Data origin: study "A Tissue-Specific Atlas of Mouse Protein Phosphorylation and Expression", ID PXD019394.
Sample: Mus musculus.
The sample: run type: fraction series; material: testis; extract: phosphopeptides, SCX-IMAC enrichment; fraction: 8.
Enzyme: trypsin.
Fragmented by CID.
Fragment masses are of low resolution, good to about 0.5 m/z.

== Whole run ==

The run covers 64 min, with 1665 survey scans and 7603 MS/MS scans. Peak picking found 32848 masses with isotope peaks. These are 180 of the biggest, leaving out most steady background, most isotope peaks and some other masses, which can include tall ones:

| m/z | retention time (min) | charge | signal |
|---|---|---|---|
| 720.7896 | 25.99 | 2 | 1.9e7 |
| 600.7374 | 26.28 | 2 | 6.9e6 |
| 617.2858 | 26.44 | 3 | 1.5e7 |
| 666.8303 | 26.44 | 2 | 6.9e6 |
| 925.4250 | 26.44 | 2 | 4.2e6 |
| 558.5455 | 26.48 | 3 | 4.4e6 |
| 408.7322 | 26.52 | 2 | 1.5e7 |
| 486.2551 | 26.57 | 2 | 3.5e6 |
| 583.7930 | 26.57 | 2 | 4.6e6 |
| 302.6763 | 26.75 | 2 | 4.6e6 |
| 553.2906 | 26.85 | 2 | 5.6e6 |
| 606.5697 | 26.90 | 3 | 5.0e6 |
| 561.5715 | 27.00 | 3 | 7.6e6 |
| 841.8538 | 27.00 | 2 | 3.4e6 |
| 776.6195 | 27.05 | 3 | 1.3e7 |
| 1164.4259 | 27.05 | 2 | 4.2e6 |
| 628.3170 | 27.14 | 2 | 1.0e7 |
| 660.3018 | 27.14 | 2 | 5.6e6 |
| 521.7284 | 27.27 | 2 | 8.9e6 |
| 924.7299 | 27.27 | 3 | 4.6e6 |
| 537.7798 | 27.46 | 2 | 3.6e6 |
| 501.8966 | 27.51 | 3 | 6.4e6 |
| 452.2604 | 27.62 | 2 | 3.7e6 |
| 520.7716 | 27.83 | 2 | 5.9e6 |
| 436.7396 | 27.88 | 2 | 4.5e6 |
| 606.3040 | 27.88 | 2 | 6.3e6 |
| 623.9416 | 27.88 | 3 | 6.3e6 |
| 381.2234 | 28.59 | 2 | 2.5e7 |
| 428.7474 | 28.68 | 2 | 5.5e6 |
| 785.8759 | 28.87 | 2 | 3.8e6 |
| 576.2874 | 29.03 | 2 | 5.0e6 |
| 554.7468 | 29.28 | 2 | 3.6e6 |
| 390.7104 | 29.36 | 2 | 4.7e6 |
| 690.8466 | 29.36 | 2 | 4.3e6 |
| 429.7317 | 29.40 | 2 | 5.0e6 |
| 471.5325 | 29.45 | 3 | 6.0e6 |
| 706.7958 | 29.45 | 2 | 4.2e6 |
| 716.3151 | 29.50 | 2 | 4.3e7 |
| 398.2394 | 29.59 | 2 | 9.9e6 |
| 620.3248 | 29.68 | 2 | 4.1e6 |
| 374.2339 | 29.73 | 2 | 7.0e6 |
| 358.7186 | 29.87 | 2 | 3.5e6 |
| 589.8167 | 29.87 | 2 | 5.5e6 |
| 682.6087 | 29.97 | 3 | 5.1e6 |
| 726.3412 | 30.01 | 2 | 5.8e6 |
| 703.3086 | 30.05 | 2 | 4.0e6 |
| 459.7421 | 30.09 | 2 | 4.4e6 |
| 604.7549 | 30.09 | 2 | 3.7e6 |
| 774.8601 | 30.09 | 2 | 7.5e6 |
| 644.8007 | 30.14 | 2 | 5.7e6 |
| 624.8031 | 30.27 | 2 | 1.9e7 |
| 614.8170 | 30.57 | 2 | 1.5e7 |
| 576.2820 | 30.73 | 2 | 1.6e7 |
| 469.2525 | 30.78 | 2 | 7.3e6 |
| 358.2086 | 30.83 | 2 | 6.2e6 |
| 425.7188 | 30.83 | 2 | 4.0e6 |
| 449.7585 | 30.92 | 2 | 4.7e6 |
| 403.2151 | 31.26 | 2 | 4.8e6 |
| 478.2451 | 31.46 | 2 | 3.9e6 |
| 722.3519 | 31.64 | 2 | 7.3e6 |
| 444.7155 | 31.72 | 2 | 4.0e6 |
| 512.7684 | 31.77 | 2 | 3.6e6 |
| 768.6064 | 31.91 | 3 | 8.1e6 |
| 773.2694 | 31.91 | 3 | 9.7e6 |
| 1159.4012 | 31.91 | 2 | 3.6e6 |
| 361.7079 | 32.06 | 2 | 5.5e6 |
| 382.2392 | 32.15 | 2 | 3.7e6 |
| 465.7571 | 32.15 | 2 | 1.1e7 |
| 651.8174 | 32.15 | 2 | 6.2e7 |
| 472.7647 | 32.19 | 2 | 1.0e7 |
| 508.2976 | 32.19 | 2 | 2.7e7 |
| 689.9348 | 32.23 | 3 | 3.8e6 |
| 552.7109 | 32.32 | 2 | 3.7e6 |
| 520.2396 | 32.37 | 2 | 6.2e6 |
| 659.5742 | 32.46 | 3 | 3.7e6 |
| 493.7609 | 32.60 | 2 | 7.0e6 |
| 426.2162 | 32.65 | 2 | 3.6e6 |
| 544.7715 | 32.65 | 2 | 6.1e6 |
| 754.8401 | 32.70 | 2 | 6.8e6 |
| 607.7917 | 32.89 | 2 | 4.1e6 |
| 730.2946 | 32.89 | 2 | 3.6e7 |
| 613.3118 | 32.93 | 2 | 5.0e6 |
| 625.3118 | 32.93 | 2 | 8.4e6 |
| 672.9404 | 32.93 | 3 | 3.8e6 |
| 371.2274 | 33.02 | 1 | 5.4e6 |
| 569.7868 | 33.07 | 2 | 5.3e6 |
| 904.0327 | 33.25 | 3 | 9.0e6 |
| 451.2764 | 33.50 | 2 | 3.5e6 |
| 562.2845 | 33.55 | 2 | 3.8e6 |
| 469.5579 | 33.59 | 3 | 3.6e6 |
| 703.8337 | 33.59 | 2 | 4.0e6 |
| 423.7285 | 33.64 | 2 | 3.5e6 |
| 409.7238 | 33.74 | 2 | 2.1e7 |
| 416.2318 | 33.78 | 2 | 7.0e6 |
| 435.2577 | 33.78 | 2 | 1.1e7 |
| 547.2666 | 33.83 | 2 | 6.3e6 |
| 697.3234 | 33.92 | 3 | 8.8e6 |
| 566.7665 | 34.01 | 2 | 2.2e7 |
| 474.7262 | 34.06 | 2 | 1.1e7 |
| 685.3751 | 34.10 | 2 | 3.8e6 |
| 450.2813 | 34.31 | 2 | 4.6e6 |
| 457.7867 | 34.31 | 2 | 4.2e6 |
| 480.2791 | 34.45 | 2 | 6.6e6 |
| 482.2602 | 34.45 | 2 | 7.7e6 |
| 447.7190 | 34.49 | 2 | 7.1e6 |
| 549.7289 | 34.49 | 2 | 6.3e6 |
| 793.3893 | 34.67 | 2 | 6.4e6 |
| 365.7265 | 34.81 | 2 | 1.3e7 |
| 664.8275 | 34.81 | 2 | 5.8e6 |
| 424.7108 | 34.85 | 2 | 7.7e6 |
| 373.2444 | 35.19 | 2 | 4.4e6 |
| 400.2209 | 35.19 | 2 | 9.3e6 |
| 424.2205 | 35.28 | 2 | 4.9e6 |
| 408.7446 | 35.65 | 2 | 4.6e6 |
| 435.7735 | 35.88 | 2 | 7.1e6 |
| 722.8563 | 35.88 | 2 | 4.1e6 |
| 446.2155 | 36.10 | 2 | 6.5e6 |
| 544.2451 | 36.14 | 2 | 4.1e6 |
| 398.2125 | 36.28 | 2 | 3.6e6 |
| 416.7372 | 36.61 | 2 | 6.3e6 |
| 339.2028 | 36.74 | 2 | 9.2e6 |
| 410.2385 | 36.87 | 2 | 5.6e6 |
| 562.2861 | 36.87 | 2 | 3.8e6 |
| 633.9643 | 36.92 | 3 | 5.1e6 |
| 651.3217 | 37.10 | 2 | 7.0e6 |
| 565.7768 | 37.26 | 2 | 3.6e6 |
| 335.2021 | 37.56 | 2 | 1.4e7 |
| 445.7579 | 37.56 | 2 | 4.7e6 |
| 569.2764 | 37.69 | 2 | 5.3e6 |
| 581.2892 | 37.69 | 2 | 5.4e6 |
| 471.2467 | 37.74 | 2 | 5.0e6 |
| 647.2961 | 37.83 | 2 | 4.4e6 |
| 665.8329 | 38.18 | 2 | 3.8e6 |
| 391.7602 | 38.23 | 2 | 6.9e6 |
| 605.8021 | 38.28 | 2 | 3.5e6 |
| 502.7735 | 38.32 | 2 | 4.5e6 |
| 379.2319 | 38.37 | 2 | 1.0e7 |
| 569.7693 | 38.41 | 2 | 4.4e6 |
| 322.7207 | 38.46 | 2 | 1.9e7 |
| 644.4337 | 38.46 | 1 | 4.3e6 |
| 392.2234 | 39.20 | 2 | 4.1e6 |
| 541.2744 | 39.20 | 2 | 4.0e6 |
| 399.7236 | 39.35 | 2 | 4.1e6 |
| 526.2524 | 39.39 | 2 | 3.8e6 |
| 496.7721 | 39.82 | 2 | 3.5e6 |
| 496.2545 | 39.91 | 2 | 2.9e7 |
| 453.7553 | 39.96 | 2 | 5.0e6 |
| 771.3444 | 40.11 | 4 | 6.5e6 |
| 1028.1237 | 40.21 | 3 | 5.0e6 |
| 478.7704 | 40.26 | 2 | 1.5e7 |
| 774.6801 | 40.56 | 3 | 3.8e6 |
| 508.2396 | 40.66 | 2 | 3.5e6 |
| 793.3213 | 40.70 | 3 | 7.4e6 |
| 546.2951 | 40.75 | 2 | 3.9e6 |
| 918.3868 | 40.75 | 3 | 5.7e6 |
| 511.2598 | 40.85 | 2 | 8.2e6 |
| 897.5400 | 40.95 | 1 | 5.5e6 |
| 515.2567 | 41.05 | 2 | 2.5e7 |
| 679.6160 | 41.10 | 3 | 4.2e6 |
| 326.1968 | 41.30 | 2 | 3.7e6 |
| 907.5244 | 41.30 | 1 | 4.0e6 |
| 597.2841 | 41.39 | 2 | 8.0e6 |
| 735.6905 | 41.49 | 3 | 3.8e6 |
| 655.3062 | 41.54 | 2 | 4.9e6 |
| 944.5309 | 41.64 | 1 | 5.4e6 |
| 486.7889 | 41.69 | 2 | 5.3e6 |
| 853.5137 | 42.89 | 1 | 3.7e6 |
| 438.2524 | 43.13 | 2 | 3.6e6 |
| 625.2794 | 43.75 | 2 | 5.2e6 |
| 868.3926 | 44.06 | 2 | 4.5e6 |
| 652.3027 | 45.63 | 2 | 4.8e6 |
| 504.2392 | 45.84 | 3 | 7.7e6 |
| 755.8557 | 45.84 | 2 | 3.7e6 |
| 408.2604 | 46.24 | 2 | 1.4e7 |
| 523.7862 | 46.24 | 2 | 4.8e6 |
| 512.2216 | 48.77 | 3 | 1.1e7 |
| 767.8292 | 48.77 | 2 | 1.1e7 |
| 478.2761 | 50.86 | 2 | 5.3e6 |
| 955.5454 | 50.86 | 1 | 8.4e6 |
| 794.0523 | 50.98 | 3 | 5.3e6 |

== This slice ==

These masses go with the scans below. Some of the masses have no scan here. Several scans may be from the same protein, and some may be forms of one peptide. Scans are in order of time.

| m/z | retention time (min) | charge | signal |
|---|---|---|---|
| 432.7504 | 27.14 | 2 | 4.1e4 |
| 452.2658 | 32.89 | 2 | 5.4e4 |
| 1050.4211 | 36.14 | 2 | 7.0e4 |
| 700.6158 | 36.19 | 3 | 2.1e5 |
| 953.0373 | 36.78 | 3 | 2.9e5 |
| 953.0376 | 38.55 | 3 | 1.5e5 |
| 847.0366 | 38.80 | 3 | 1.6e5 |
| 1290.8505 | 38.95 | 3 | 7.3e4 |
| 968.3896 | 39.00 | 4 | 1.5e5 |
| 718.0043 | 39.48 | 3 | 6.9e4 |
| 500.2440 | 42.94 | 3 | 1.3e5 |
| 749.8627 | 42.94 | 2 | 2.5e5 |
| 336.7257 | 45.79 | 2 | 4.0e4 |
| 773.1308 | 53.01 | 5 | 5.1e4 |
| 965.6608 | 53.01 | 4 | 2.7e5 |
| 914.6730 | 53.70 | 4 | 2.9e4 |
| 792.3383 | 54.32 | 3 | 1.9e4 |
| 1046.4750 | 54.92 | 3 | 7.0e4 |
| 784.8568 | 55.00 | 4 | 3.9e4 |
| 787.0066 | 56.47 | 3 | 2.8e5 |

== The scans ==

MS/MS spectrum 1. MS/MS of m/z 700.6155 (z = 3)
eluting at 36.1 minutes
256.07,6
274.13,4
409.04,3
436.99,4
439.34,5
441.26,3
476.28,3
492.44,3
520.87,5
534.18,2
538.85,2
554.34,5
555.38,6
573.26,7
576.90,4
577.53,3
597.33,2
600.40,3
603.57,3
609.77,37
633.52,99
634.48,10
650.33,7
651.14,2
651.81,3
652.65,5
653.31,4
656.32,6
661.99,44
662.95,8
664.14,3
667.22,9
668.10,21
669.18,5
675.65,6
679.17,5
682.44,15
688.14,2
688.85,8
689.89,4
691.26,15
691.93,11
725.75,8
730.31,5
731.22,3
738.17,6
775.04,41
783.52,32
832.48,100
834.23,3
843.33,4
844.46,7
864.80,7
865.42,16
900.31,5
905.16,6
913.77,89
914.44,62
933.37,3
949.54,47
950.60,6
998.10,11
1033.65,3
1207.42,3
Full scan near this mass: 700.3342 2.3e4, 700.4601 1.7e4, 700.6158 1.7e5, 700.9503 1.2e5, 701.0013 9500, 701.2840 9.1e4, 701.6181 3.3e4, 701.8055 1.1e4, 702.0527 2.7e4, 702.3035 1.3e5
Best hit: DSAYDS(ph)DPEYSSFQRPR
Reliability: firm, 99%
Could also be: n/a
Protein: Spermatogenesis-associated protein 6 (Spata6, Q3U6K5)
Labelled peaks: 520.87 y8^2; 775.04 y12^2; 832.48 y13^2; 913.77 y14^2; 609.77 y14^3; 949.54 y15^2; 274.13 b3; 834.23 b7; 682.44 y11-H2O^2; 725.75 y12-H3PO4^2; 783.52 y13-H3PO4^2; 256.07 b3-H2O; 534.18 b5-H2O; 650.33 b12-H3PO4^2; 633.52 y15^3 or y10^2; 691.26 y11^2 or a6; 668.10 precursor-H3PO4^3

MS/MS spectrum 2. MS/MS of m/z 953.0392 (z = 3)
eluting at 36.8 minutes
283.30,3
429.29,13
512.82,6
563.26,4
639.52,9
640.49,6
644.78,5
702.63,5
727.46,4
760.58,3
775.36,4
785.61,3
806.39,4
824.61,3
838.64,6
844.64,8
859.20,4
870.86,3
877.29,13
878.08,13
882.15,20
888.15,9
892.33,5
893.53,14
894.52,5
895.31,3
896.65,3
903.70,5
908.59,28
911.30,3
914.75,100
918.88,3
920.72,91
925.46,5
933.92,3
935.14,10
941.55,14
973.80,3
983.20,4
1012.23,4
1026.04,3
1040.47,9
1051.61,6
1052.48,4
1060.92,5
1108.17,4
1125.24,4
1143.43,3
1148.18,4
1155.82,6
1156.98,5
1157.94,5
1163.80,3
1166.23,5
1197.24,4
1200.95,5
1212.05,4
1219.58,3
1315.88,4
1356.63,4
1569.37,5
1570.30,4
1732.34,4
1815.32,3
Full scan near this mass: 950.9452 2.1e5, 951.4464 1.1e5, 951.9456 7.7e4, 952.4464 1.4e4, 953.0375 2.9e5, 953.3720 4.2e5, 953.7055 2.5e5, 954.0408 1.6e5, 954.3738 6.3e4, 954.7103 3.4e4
Best hit: LDSSEMDHS(ph)ENEDYTMSS(ph)PLPGKK
Reliability: tentative, 50%
Could also be: LDS(ph)SEMDHSENEDYTMSS(ph)PLPGKK [speculative, 20%]; LDSS(ph)EMDHSENEDYTMSS(ph)PLPGKK [speculative, 20%]
These differ only in where the modification sits.
Protein: Sister chromatid cohesion protein PDS5 homolog B (Pds5b, Q4VA53)
Labelled peaks, assuming the first: 429.29 y4; 639.52 y6; 806.39 y7; 893.53 y8; 512.82 y9^2; 563.26 y10^2; 702.63 y12^2; 888.15 y15^2; 1040.47 y17^2; 1163.80 y19^2; 877.29 y22^3; 1569.37 b13; 908.59 b15-H2O^2; 933.92 b16-H3PO4^2; 1060.92 b18-H3PO4^2; 1166.23 b20-H3PO4^2; 920.72 precursor-H3PO4^3; 894.52 y8+i; 1570.30 b13+i

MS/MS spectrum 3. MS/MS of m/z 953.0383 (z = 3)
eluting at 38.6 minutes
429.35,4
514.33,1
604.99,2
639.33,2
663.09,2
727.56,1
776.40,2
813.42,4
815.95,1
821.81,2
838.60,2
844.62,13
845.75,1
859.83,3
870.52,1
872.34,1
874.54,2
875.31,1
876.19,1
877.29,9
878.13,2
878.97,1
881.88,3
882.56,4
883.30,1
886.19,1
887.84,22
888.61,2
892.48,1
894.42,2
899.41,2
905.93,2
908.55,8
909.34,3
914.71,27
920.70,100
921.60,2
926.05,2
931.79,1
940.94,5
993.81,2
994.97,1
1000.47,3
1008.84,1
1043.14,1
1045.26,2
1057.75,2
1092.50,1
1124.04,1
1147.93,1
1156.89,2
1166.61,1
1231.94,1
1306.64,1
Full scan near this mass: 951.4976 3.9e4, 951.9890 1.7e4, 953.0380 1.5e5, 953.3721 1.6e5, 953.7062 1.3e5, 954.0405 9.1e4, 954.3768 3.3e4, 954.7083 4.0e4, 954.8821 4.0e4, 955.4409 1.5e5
Best hit: LDS(ph)SEMDHS(ph)ENEDYTMSSPLPGKK
Reliability: speculative, 30%
Could also be: LDSS(ph)EMDHS(ph)ENEDYTMSSPLPGKK [speculative, 20%]; LDS(ph)SEMDHSENEDYTMSS(ph)PLPGKK [speculative, 10%]; LDSS(ph)EMDHSENEDYTMSS(ph)PLPGKK [speculative, 10%]
These differ only in where the modification sits.
Protein: Sister chromatid cohesion protein PDS5 homolog B (Pds5b, Q4VA53), if the peptide is right
Labelled peaks, assuming the first: 429.35 y4; 639.33 y6; 813.42 y8; 1000.47 y17^2; 877.29 y22^3; 844.62 y22-H3PO4^3; 776.40 b13-H3PO4^2; 908.55 b15-H3PO4^2; 920.70 precursor-H3PO4^3

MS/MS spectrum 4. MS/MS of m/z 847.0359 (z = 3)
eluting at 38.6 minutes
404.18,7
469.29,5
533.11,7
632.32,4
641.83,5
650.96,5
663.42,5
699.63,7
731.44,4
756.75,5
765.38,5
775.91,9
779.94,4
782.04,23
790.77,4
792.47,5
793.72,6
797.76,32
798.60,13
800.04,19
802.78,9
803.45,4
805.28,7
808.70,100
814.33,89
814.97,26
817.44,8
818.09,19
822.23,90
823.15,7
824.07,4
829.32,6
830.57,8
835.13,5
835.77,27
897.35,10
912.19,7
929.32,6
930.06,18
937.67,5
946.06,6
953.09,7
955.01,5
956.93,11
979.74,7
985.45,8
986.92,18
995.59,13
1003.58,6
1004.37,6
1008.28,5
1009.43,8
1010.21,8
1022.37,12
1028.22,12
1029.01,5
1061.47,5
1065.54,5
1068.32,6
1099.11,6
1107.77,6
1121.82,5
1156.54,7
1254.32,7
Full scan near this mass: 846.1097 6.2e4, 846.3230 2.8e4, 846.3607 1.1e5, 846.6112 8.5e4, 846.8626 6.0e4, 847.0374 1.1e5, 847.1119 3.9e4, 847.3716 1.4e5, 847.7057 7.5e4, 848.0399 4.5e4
Best hit: VKATS(ph)PKS(ph)PSAALNDS(ph)LVEC(cam)PK
Reliability: fair, 75%
Could also be: VKATS(ph)PKSPS(ph)AALNDS(ph)LVEC(cam)PK [speculative, 10%]; VKAT(ph)SPKS(ph)PSAALNDS(ph)LVEC(cam)PK [speculative, 5%]
These differ only in where the modification sits.
Protein: Centrosomal protein of 55 kDa (Cep55, Q8BT07)
Labelled peaks, assuming the first: 404.18 y3; 533.11 y4; 632.32 y5; 663.42 y11^2; 986.92 y17^2; 792.47 b7; 1009.43 y8-H2O; 782.04 y14-H2O^2; 469.29 b5-H3PO4; 650.96 b13-H3PO4^2; 765.38 b15-H3PO4^2

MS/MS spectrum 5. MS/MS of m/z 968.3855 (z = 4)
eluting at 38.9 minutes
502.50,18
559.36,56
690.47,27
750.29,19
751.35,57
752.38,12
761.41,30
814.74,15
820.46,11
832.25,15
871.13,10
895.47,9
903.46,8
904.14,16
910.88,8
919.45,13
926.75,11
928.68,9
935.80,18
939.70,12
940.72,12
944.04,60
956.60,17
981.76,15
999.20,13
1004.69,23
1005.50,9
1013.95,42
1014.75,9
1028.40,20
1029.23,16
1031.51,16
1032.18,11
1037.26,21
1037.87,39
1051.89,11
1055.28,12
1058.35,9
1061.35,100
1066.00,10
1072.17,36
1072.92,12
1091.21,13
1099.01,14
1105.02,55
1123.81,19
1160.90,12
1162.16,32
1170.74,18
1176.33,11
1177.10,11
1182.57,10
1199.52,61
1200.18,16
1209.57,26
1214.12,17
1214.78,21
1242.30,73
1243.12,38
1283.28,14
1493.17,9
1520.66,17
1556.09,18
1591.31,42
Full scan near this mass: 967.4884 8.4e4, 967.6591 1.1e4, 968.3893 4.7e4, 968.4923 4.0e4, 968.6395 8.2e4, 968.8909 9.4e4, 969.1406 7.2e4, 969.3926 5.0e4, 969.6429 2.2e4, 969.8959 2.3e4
Best hit: MVIEEVENS(ph)GDEGGKGS(ph)ADEREDGGSDEAAMGNIQK
Reliability: tentative, 45%
Could also be: MVIEEVENS(ph)GDEGGKGSADEREDGGS(ph)DEAAMGNIQK [tentative, 40%]; MVIEEVENSGDEGGKGS(ph)ADEREDGGS(ph)DEAAMGNIQK [speculative, 15%]
These differ only in where the modification sits.
Protein: Sperm-associated antigen 1 (Spag1, Q80ZX8)
Labelled peaks, assuming the first: 502.50 y4; 559.36 y5; 690.47 y6; 761.41 y7; 904.14 y17^2; 1013.95 b28^3; 1037.87 b29^3; 1591.31 b30^2; 1061.35 b30^3; 1105.02 b31^3; 1162.16 b33^3; 1199.52 b34^3; 1242.30 b35^3; 751.35 b21-H3PO4^3; 1031.51 y20-H3PO4^2 or b29-H2O^3; 944.04 precursor-H3PO4^4

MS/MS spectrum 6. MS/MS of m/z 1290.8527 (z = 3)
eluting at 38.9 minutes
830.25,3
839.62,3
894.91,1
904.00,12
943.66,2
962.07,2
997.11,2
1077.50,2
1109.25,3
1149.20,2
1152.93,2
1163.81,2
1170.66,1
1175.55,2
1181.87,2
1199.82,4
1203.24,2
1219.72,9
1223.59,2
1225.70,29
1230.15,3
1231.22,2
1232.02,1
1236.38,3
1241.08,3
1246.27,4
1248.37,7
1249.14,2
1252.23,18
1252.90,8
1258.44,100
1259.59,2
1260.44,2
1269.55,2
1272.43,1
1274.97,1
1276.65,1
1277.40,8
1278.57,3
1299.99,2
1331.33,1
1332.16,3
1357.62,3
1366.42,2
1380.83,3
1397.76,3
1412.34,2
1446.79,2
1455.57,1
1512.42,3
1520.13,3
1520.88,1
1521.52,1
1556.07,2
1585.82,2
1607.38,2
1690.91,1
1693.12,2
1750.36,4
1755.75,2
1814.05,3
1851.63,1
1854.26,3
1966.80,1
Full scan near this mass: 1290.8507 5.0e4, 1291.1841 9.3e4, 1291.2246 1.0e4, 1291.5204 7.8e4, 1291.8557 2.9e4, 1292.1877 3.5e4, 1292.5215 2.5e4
Best hit: MVIEEVENS(ph)GDEGGKGS(ph)ADEREDGGSDEAAMGNIQK
Reliability: good, 95%
Could also be: n/a
Protein: Sperm-associated antigen 1 (Spag1, Q80ZX8)
Labelled peaks: 839.62 y16^2; 904.00 y17^2; 1109.25 y21^2; 1230.15 y24^2; 1380.83 y27^2; 830.25 b7; 1520.13 b28^2; 1966.80 b19-H3PO4; 1248.37 b23-H3PO4^2; 1693.12 b33-H3PO4^2; 1814.05 b35-H3PO4^2; 1258.44 precursor-H3PO4^3

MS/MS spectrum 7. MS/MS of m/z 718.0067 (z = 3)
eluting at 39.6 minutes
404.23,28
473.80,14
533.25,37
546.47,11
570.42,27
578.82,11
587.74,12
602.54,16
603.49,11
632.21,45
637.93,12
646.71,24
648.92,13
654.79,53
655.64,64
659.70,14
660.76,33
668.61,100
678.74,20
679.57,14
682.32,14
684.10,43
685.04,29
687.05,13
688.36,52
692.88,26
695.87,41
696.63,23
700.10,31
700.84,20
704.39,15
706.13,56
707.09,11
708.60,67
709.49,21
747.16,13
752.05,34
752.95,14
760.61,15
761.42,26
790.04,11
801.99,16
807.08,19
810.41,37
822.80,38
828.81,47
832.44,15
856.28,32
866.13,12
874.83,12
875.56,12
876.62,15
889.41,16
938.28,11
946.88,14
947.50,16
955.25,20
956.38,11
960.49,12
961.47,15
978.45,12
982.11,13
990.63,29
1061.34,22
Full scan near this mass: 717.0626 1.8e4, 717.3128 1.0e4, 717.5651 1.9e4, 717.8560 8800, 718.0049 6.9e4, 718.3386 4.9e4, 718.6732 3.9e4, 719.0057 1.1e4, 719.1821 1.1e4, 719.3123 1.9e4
Best hit: ATSPKS(ph)PSAALNDSLVEC(cam)PK
Reliability: fair, 65%
Could also be: ATS(ph)PKSPSAALNDSLVEC(cam)PK [speculative, 20%]; ATSPKSPS(ph)AALNDSLVEC(cam)PK [speculative, 10%]
These differ only in where the modification sits.
Protein: Centrosomal protein of 55 kDa (Cep55, Q8BT07)
Labelled peaks, assuming the first: 404.23 y3; 533.25 y4; 632.21 y5; 832.44 y7; 947.50 y8; 1061.34 y9; 587.74 y10^2; 990.63 y18^2; 978.45 b10; 546.47 b11^2; 704.39 b14^2; 810.41 b16^2; 874.83 b17^2; 655.64 b14-H3PO4^2; 752.05 b15-H2O^2; 660.76 b13^2 or y18^3; 889.41 b9-H2O or y16-H2O^2

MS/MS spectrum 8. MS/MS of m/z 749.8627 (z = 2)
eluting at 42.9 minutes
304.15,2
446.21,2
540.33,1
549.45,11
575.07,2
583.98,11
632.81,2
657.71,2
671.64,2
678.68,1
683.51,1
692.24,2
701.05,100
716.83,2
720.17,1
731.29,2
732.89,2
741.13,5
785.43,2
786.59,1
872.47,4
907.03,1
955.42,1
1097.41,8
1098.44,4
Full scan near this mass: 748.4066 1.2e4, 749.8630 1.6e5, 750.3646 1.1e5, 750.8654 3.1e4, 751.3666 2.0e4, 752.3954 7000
Best hit: SFS(ph)PKSPLELGEK
Reliability: good, 95%
Could also be: n/a
Protein: NGFI-A-binding protein 2 (Nab2, Q61127)
Labelled peaks: 446.21 y4; 785.43 y7; 872.47 y8; 1097.41 y10; 549.45 y10^2; 304.15 b3-H3PO4; 955.42 b9-H3PO4; 583.98 y11-H3PO4^2 or b10^2; 701.05 precursor-H3PO4^2; 786.59 y7+i; 1098.44 y10+i

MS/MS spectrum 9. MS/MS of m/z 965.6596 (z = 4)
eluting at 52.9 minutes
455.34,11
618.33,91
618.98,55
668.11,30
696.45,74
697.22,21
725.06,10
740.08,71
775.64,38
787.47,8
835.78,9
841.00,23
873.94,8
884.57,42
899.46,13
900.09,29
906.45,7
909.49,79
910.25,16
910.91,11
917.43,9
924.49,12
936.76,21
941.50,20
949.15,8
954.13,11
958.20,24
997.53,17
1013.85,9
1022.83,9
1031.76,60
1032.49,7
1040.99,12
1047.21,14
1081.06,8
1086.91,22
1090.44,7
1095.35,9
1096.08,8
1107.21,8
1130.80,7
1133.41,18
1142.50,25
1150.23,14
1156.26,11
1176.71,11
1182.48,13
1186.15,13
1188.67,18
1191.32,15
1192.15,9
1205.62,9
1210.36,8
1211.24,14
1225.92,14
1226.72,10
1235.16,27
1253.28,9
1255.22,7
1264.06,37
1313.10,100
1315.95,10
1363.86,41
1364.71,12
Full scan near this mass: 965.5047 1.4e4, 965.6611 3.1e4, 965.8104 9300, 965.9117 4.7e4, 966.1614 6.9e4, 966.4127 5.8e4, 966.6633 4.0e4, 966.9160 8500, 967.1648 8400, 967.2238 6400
Best hit: SAFKLDS(ph)DS(ph)DEEDAQFFSMASGVPQTPAPEPSRR
Reliability: tentative, 45%
Could also be: S(ph)AFKLDSDS(ph)DEEDAQFFSMASGVPQTPAPEPSRR [speculative, 30%]; S(ph)AFKLDS(ph)DSDEEDAQFFSMASGVPQTPAPEPSRR [speculative, 25%]
These differ only in where the modification sits.
Protein: Autophagy-related protein 2 homolog A (Atg2a, Q6P4T0)
Labelled peaks, assuming the first: 909.49 y8; 455.34 y8^2; 618.33 y11^2; 668.11 y12^2; 696.45 y13^2; 740.08 y14^2; 775.64 y15^2; 841.00 y16^2; 884.57 y17^2; 958.20 y18^2; 1031.76 y19^2; 1188.67 y22^2; 1253.28 y23^2; 917.43 y25^3; 900.09 b15^2; 1047.21 b17^2; 1090.44 b18^2; 1156.26 b19^2; 1191.32 b20^2; 1235.16 b21^2; 1313.10 b23^2; 949.15 y18-H2O^2; 924.49 b16-H3PO4^2; 1107.21 b19-H3PO4^2; 1142.50 b20-H3PO4^2; 1182.48 b20-H2O^2; 1186.15 b21-H3PO4^2; 835.78 b14^2 or y23^3; 941.50 precursor-H3PO4^4

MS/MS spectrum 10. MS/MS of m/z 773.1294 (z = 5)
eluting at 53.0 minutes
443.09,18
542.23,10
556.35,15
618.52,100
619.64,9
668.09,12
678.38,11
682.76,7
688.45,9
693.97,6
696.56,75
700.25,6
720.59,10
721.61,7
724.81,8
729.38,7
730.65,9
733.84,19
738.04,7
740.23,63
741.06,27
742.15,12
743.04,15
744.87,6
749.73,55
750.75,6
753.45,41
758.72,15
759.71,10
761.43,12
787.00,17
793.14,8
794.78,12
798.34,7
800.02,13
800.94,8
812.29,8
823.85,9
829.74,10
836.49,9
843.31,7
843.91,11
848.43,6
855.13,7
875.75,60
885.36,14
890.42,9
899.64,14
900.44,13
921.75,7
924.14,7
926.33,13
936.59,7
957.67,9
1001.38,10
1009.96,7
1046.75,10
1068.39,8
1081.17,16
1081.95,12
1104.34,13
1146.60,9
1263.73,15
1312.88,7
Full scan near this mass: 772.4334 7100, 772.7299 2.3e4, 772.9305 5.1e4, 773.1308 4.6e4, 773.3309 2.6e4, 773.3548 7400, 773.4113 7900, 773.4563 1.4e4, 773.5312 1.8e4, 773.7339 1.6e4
Best hit: S(ph)AFKLDS(ph)DSDEEDAQFFSMASGVPQTPAPEPSRR with an M+2 precursor
Reliability: speculative, 30%
Could also be: S(ph)AFKLDSDS(ph)DEEDAQFFSMASGVPQTPAPEPSRR with an M+2 precursor [speculative, 25%]; S(ph)AFKLDSDSDEEDAQFFS(ph)MASGVPQTPAPEPSRR with an M+2 precursor [speculative, 15%]; S(ph)AFKLDSDSDEEDAQFFSMAS(ph)GVPQTPAPEPSRR with an M+2 precursor [speculative, 5%]
These differ only in where the modification sits.
Protein: Autophagy-related protein 2 homolog A (Atg2a, Q6P4T0), if the peptide is right
Labelled peaks, assuming the first: 812.29 y7; 618.52 y11^2; 668.09 y12^2; 696.56 y13^2; 740.23 y14^2; 556.35 b9^2; 678.38 b11^2; 743.04 b12^2; 1046.75 b17^2; 1263.73 b22^2; 926.33 b8-H3PO4; 693.97 b12-H3PO4^2; 787.00 b14-H3PO4^2 or y22-H2O^3; 753.45 precursor-H3PO4^5

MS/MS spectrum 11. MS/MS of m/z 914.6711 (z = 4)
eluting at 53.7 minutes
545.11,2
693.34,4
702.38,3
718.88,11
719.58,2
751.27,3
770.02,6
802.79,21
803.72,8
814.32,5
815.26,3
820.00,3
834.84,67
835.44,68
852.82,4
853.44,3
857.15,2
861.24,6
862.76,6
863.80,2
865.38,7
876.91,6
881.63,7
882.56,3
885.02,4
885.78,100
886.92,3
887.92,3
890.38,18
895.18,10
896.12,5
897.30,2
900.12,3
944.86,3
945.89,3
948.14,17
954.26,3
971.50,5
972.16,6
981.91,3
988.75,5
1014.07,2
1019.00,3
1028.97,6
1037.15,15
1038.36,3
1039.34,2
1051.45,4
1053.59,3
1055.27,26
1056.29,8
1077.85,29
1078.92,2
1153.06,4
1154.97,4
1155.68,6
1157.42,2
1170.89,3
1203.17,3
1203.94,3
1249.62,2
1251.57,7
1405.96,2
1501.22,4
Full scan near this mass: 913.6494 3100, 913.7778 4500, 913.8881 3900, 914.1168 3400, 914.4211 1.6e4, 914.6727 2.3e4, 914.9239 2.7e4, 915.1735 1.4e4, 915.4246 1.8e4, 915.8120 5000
Best hit: RS(ph)SSSSAAAST(ph)PPPGPPAPADPLGYLPLHGGYQYK with an M+1 precursor
Reliability: speculative, 10%
Could also be: RSS(ph)SSSAAAST(ph)PPPGPPAPADPLGYLPLHGGYQYK with an M+1 precursor [speculative, 10%]; RSSS(ph)SSAAAST(ph)PPPGPPAPADPLGYLPLHGGYQYK with an M+1 precursor [speculative, 10%]; RSSSS(ph)SAAAST(ph)PPPGPPAPADPLGYLPLHGGYQYK with an M+1 precursor [speculative, 5%]
These differ only in where the modification sits.
Protein: Putative RNA-binding protein 15B (Rbm15b, Q6PHZ5), if the peptide is right
Labelled peaks, assuming the first: 1077.85 y20^2; 718.88 y20^3; 1203.17 y23^2; 802.79 y23^3; 895.18 y25^3; 814.32 b8; 1055.27 b11-H3PO4; 1249.62 b13-H3PO4; 702.38 b15-H3PO4^2; 834.84 b18-H3PO4^2 or y24^3; 948.14 y27^3 or b29-H3PO4^3; 890.38 precursor-H3PO4^4; 815.26 b8+i; 1056.29 b11-H3PO4+i

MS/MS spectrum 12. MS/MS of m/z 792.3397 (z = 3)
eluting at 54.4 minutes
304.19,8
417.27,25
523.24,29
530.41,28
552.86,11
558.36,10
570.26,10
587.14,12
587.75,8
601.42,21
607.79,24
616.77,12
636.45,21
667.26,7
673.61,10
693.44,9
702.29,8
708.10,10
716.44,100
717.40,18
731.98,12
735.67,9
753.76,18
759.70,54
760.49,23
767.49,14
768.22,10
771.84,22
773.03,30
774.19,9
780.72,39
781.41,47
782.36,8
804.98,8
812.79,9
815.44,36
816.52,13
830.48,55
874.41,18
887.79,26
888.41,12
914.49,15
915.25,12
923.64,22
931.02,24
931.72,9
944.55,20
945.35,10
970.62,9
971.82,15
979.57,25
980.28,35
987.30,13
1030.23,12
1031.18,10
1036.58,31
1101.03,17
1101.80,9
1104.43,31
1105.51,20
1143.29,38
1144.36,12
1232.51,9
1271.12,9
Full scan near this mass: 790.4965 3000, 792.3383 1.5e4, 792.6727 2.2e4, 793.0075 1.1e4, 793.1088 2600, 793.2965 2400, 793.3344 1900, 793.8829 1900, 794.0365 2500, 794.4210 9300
Best hit: SNDRNS(ph)M(ox)EIQC(cam)EVDALLER
Reliability: good, 85%
Could also be: S(ph)NDRNSM(ox)EIQC(cam)EVDALLER [speculative, 10%]
These differ only in where the modification sits.
Protein: Kinesin-like protein KIF23 (Kif23, E9Q5G3)
Labelled peaks, assuming the first: 304.19 y2; 417.27 y3; 530.41 y4; 601.42 y5; 716.44 y6; 815.44 y7; 944.55 y8; 1104.43 y9; 552.86 y9^2; 1232.51 y10; 616.77 y10^2; 673.61 y11^2; 636.45 b10^2; 780.72 b12^2; 830.48 b13^2; 887.79 b14^2; 923.64 b15^2; 980.28 b16^2; 1036.58 b17^2; 1101.03 b18^2; 570.26 b5-NH3; 523.24 b9-H3PO4^2; 667.26 b11-H3PO4^2; 731.98 b12-H3PO4^2; 771.84 b12-H2O^2; 874.41 b15-H3PO4^2; 914.49 b15-H2O^2; 931.02 b16-H3PO4^2; 587.14 b5 or b10-H3PO4^2; 1030.23 y16^2 or b8; 759.70 precursor-H3PO4^3; 717.40 y6+i; 816.52 y7+i; 945.35 y8+i; 1105.51 y9+i

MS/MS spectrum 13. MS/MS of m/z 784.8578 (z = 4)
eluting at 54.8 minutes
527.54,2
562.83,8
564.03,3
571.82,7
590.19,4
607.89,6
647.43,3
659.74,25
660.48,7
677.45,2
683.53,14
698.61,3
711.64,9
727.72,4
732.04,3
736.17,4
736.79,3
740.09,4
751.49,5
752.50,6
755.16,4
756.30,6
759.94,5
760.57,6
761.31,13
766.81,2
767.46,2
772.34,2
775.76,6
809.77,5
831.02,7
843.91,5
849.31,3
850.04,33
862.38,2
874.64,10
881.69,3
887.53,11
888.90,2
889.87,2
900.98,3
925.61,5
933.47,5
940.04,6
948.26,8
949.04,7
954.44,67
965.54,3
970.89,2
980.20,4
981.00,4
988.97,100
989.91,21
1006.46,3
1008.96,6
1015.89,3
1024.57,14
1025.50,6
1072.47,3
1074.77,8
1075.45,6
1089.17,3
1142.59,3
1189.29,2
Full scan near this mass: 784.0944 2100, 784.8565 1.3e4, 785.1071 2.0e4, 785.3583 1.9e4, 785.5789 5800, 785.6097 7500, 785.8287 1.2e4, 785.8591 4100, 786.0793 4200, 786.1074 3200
Best hit: LYSLLGIDLT(ph)APS(ph)NNSSPRDSPC(cam)KENK
Reliability: speculative, 25%
Could also be: LYSLLGIDLT(ph)APSNNSS(ph)PRDSPC(cam)KENK [speculative, 10%]; LYSLLGIDLTAPS(ph)NNSS(ph)PRDSPC(cam)KENK [speculative, 10%]; LYSLLGIDLTAPSNNSS(ph)PRDS(ph)PC(cam)KENK [speculative, 10%]
These differ only in where the modification sits.
Protein: Protein strawberry notch homolog 1 (Sbno1, Q689Z5), if the peptide is right
Labelled peaks, assuming the first: 775.76 y6; 659.74 y11^2; 850.04 y22^3; 988.97 b9; 761.31 b14-H3PO4^2; 989.91 b9+i

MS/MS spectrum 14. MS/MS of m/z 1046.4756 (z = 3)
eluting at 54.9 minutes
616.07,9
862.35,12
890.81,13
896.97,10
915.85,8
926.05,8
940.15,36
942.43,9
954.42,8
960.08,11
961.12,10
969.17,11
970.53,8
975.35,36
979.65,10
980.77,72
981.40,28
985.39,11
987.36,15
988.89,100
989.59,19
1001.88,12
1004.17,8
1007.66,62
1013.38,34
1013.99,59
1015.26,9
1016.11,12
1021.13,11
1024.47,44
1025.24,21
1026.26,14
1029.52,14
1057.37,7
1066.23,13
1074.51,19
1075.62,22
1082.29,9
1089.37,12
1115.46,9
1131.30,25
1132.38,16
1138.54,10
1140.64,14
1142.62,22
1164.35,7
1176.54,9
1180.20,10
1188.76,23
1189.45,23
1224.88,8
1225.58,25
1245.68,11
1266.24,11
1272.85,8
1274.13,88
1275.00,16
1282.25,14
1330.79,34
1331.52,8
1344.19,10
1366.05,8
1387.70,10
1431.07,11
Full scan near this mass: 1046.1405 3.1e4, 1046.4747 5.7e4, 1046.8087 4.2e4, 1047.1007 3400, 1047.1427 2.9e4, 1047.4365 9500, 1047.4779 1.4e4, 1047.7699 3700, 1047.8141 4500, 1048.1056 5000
Best hit: LYSLLGIDLTAPSNNSS(ph)PRDS(ph)PC(cam)KENK with an M+1 precursor
Reliability: speculative, 25%
Could also be: LYSLLGIDLTAPSNN(deam)S(ph)S(ph)PRDSPC(cam)KENK [speculative, 15%]; LYSLLGIDLTAPSN(deam)NS(ph)S(ph)PRDSPC(cam)KENK [speculative, 10%]; LYSLLGIDLTAPSNNS(ph)S(ph)PRDSPC(cam)KENK with an M+1 precursor [speculative, 10%]
Protein: Protein strawberry notch homolog 1 (Sbno1, Q689Z5), if the peptide is right
Labelled peaks, assuming the first: 942.43 y7; 1057.37 y8; 896.97 y14^2; 988.89 y16^2; 1024.47 y17^2; 1189.45 y20^2; 1245.68 y21^2; 1274.13 y22^2; 1330.79 y23^2; 1431.07 y25^2; 1115.46 y9-H3PO4; 975.35 y17-H3PO4^2; 970.53 b9-H2O; 1142.62 b11-H2O; 940.15 y15^2 or y16-H3PO4^2; 1013.38 precursor-H3PO4^3

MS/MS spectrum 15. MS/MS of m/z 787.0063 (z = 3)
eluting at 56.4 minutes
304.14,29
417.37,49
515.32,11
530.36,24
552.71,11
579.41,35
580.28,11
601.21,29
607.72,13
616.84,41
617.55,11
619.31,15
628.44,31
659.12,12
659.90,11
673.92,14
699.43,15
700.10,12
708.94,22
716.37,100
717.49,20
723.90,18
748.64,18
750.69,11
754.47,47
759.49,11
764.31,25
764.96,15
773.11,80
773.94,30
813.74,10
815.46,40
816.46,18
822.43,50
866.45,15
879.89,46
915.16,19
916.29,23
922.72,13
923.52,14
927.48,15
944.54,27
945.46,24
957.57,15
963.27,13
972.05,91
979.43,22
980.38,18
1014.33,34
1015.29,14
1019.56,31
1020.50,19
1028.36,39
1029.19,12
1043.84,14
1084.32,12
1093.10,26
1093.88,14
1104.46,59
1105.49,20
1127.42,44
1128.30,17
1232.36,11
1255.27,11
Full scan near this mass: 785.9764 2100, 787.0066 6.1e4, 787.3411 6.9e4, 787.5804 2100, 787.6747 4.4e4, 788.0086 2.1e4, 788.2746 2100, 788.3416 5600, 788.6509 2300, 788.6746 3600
Compared with scan 12, this peptide measures about 16.00 Da lighter. The peaks in common include scan 12's y3, y4, y6, y7, y8, y9, y9^2 and y10^2. Moved by the same mass, divided by the ion's charge: that scan's b10^2 to 628.44, b12^2 to 773.11, b13^2 to 822.43, b14^2 to 879.89, b16^2 to 972.05.
Best hit: SNDRNS(ph)MEIQC(cam)EVDALLER
Reliability: fair, 70%
Could also be: S(ph)NDRNSMEIQC(cam)EVDALLER [speculative, 25%]
These differ only in where the modification sits.
Protein: Kinesin-like protein KIF23 (Kif23, E9Q5G3)
Labelled peaks, assuming the first: 304.14 y2; 417.37 y3; 530.36 y4; 716.37 y6; 815.46 y7; 944.54 y8; 1104.46 y9; 552.71 y9^2; 616.84 y10^2; 1014.33 b8; 1127.42 b9; 628.44 b10^2; 773.11 b12^2; 822.43 b13^2; 879.89 b14^2; 972.05 b16^2; 1028.36 b17^2; 1093.10 b18^2; 927.48 y8-NH3; 916.29 b8-H3PO4; 515.32 b9-H3PO4^2; 579.41 b10-H3PO4^2; 619.31 b10-H2O^2; 723.90 b12-H3PO4^2; 866.45 b15-H3PO4^2; 979.43 b17-H3PO4^2; 1019.56 b17-H2O^2; 699.43 b11-H2O^2 or y6-NH3; 754.47 precursor-H3PO4^3; 717.49 y6+i; 816.46 y7+i; 1015.29 b8+i; 1105.49 y9+i; 1128.30 b9+i

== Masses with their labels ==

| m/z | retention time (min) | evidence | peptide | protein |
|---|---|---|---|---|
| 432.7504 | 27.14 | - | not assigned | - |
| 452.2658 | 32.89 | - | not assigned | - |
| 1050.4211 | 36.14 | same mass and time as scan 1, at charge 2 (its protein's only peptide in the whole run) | DSAYDS(ph)DPEYSSFQRPR | Spata6 (rests on one peptide) |
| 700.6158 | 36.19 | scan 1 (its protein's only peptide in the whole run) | DSAYDS(ph)DPEYSSFQRPR | Spata6 (rests on one peptide) |
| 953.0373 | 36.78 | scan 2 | LDSSEMDHS(ph)ENEDYTMSS(ph)PLPGKK (site uncertain) | Pds5b |
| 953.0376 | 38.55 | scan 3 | LDS(ph)SEMDHS(ph)ENEDYTMSSPLPGKK (only a guess) | Pds5b, if the peptide is right |
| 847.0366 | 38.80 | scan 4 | VKATS(ph)PKS(ph)PSAALNDS(ph)LVEC(cam)PK (site uncertain) | Cep55 |
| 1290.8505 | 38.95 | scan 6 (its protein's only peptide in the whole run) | MVIEEVENS(ph)GDEGGKGS(ph)ADEREDGGSDEAAMGNIQK | Spag1 (rests on one peptide) |
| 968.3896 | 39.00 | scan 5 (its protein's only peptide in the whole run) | MVIEEVENS(ph)GDEGGKGS(ph)ADEREDGGSDEAAMGNIQK (site uncertain) | Spag1 (rests on one peptide) |
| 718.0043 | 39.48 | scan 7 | ATSPKS(ph)PSAALNDSLVEC(cam)PK (site uncertain) | Cep55 |
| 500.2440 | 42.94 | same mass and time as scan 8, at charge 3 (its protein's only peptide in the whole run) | SFS(ph)PKSPLELGEK | Nab2 (rests on one peptide) |
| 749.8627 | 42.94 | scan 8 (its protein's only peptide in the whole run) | SFS(ph)PKSPLELGEK | Nab2 (rests on one peptide) |
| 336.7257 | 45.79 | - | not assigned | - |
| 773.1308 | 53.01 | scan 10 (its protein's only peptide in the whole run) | S(ph)AFKLDS(ph)DSDEEDAQFFSMASGVPQTPAPEPSRR with an M+2 precursor (only a guess) | Atg2a, if the peptide is right (rests on one peptide) |
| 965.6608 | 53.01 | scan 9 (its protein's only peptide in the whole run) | SAFKLDS(ph)DS(ph)DEEDAQFFSMASGVPQTPAPEPSRR (site uncertain) | Atg2a (rests on one peptide) |
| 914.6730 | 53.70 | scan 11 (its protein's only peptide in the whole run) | RS(ph)SSSSAAAST(ph)PPPGPPAPADPLGYLPLHGGYQYK with an M+1 precursor (only a guess) | Rbm15b, if the peptide is right (rests on one peptide) |
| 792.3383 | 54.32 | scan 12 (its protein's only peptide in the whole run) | SNDRNS(ph)M(ox)EIQC(cam)EVDALLER (site uncertain) | Kif23 (rests on one peptide) |
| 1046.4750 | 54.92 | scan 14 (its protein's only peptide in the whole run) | LYSLLGIDLTAPSNNSS(ph)PRDS(ph)PC(cam)KENK with an M+1 precursor (only a guess) | Sbno1, if the peptide is right (rests on one peptide) |
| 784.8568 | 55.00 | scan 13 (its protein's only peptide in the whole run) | LYSLLGIDLT(ph)APS(ph)NNSSPRDSPC(cam)KENK (only a guess) | Sbno1, if the peptide is right (rests on one peptide) |
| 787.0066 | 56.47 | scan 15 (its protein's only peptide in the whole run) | SNDRNS(ph)MEIQC(cam)EVDALLER (site uncertain) | Kif23 (rests on one peptide) |

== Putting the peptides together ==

- Scans 4 and 7: 2 peptides of Centrosomal protein of 55 kDa (Cep55, Q8BT07). These scans cover residues 419-440 of its 462 residues.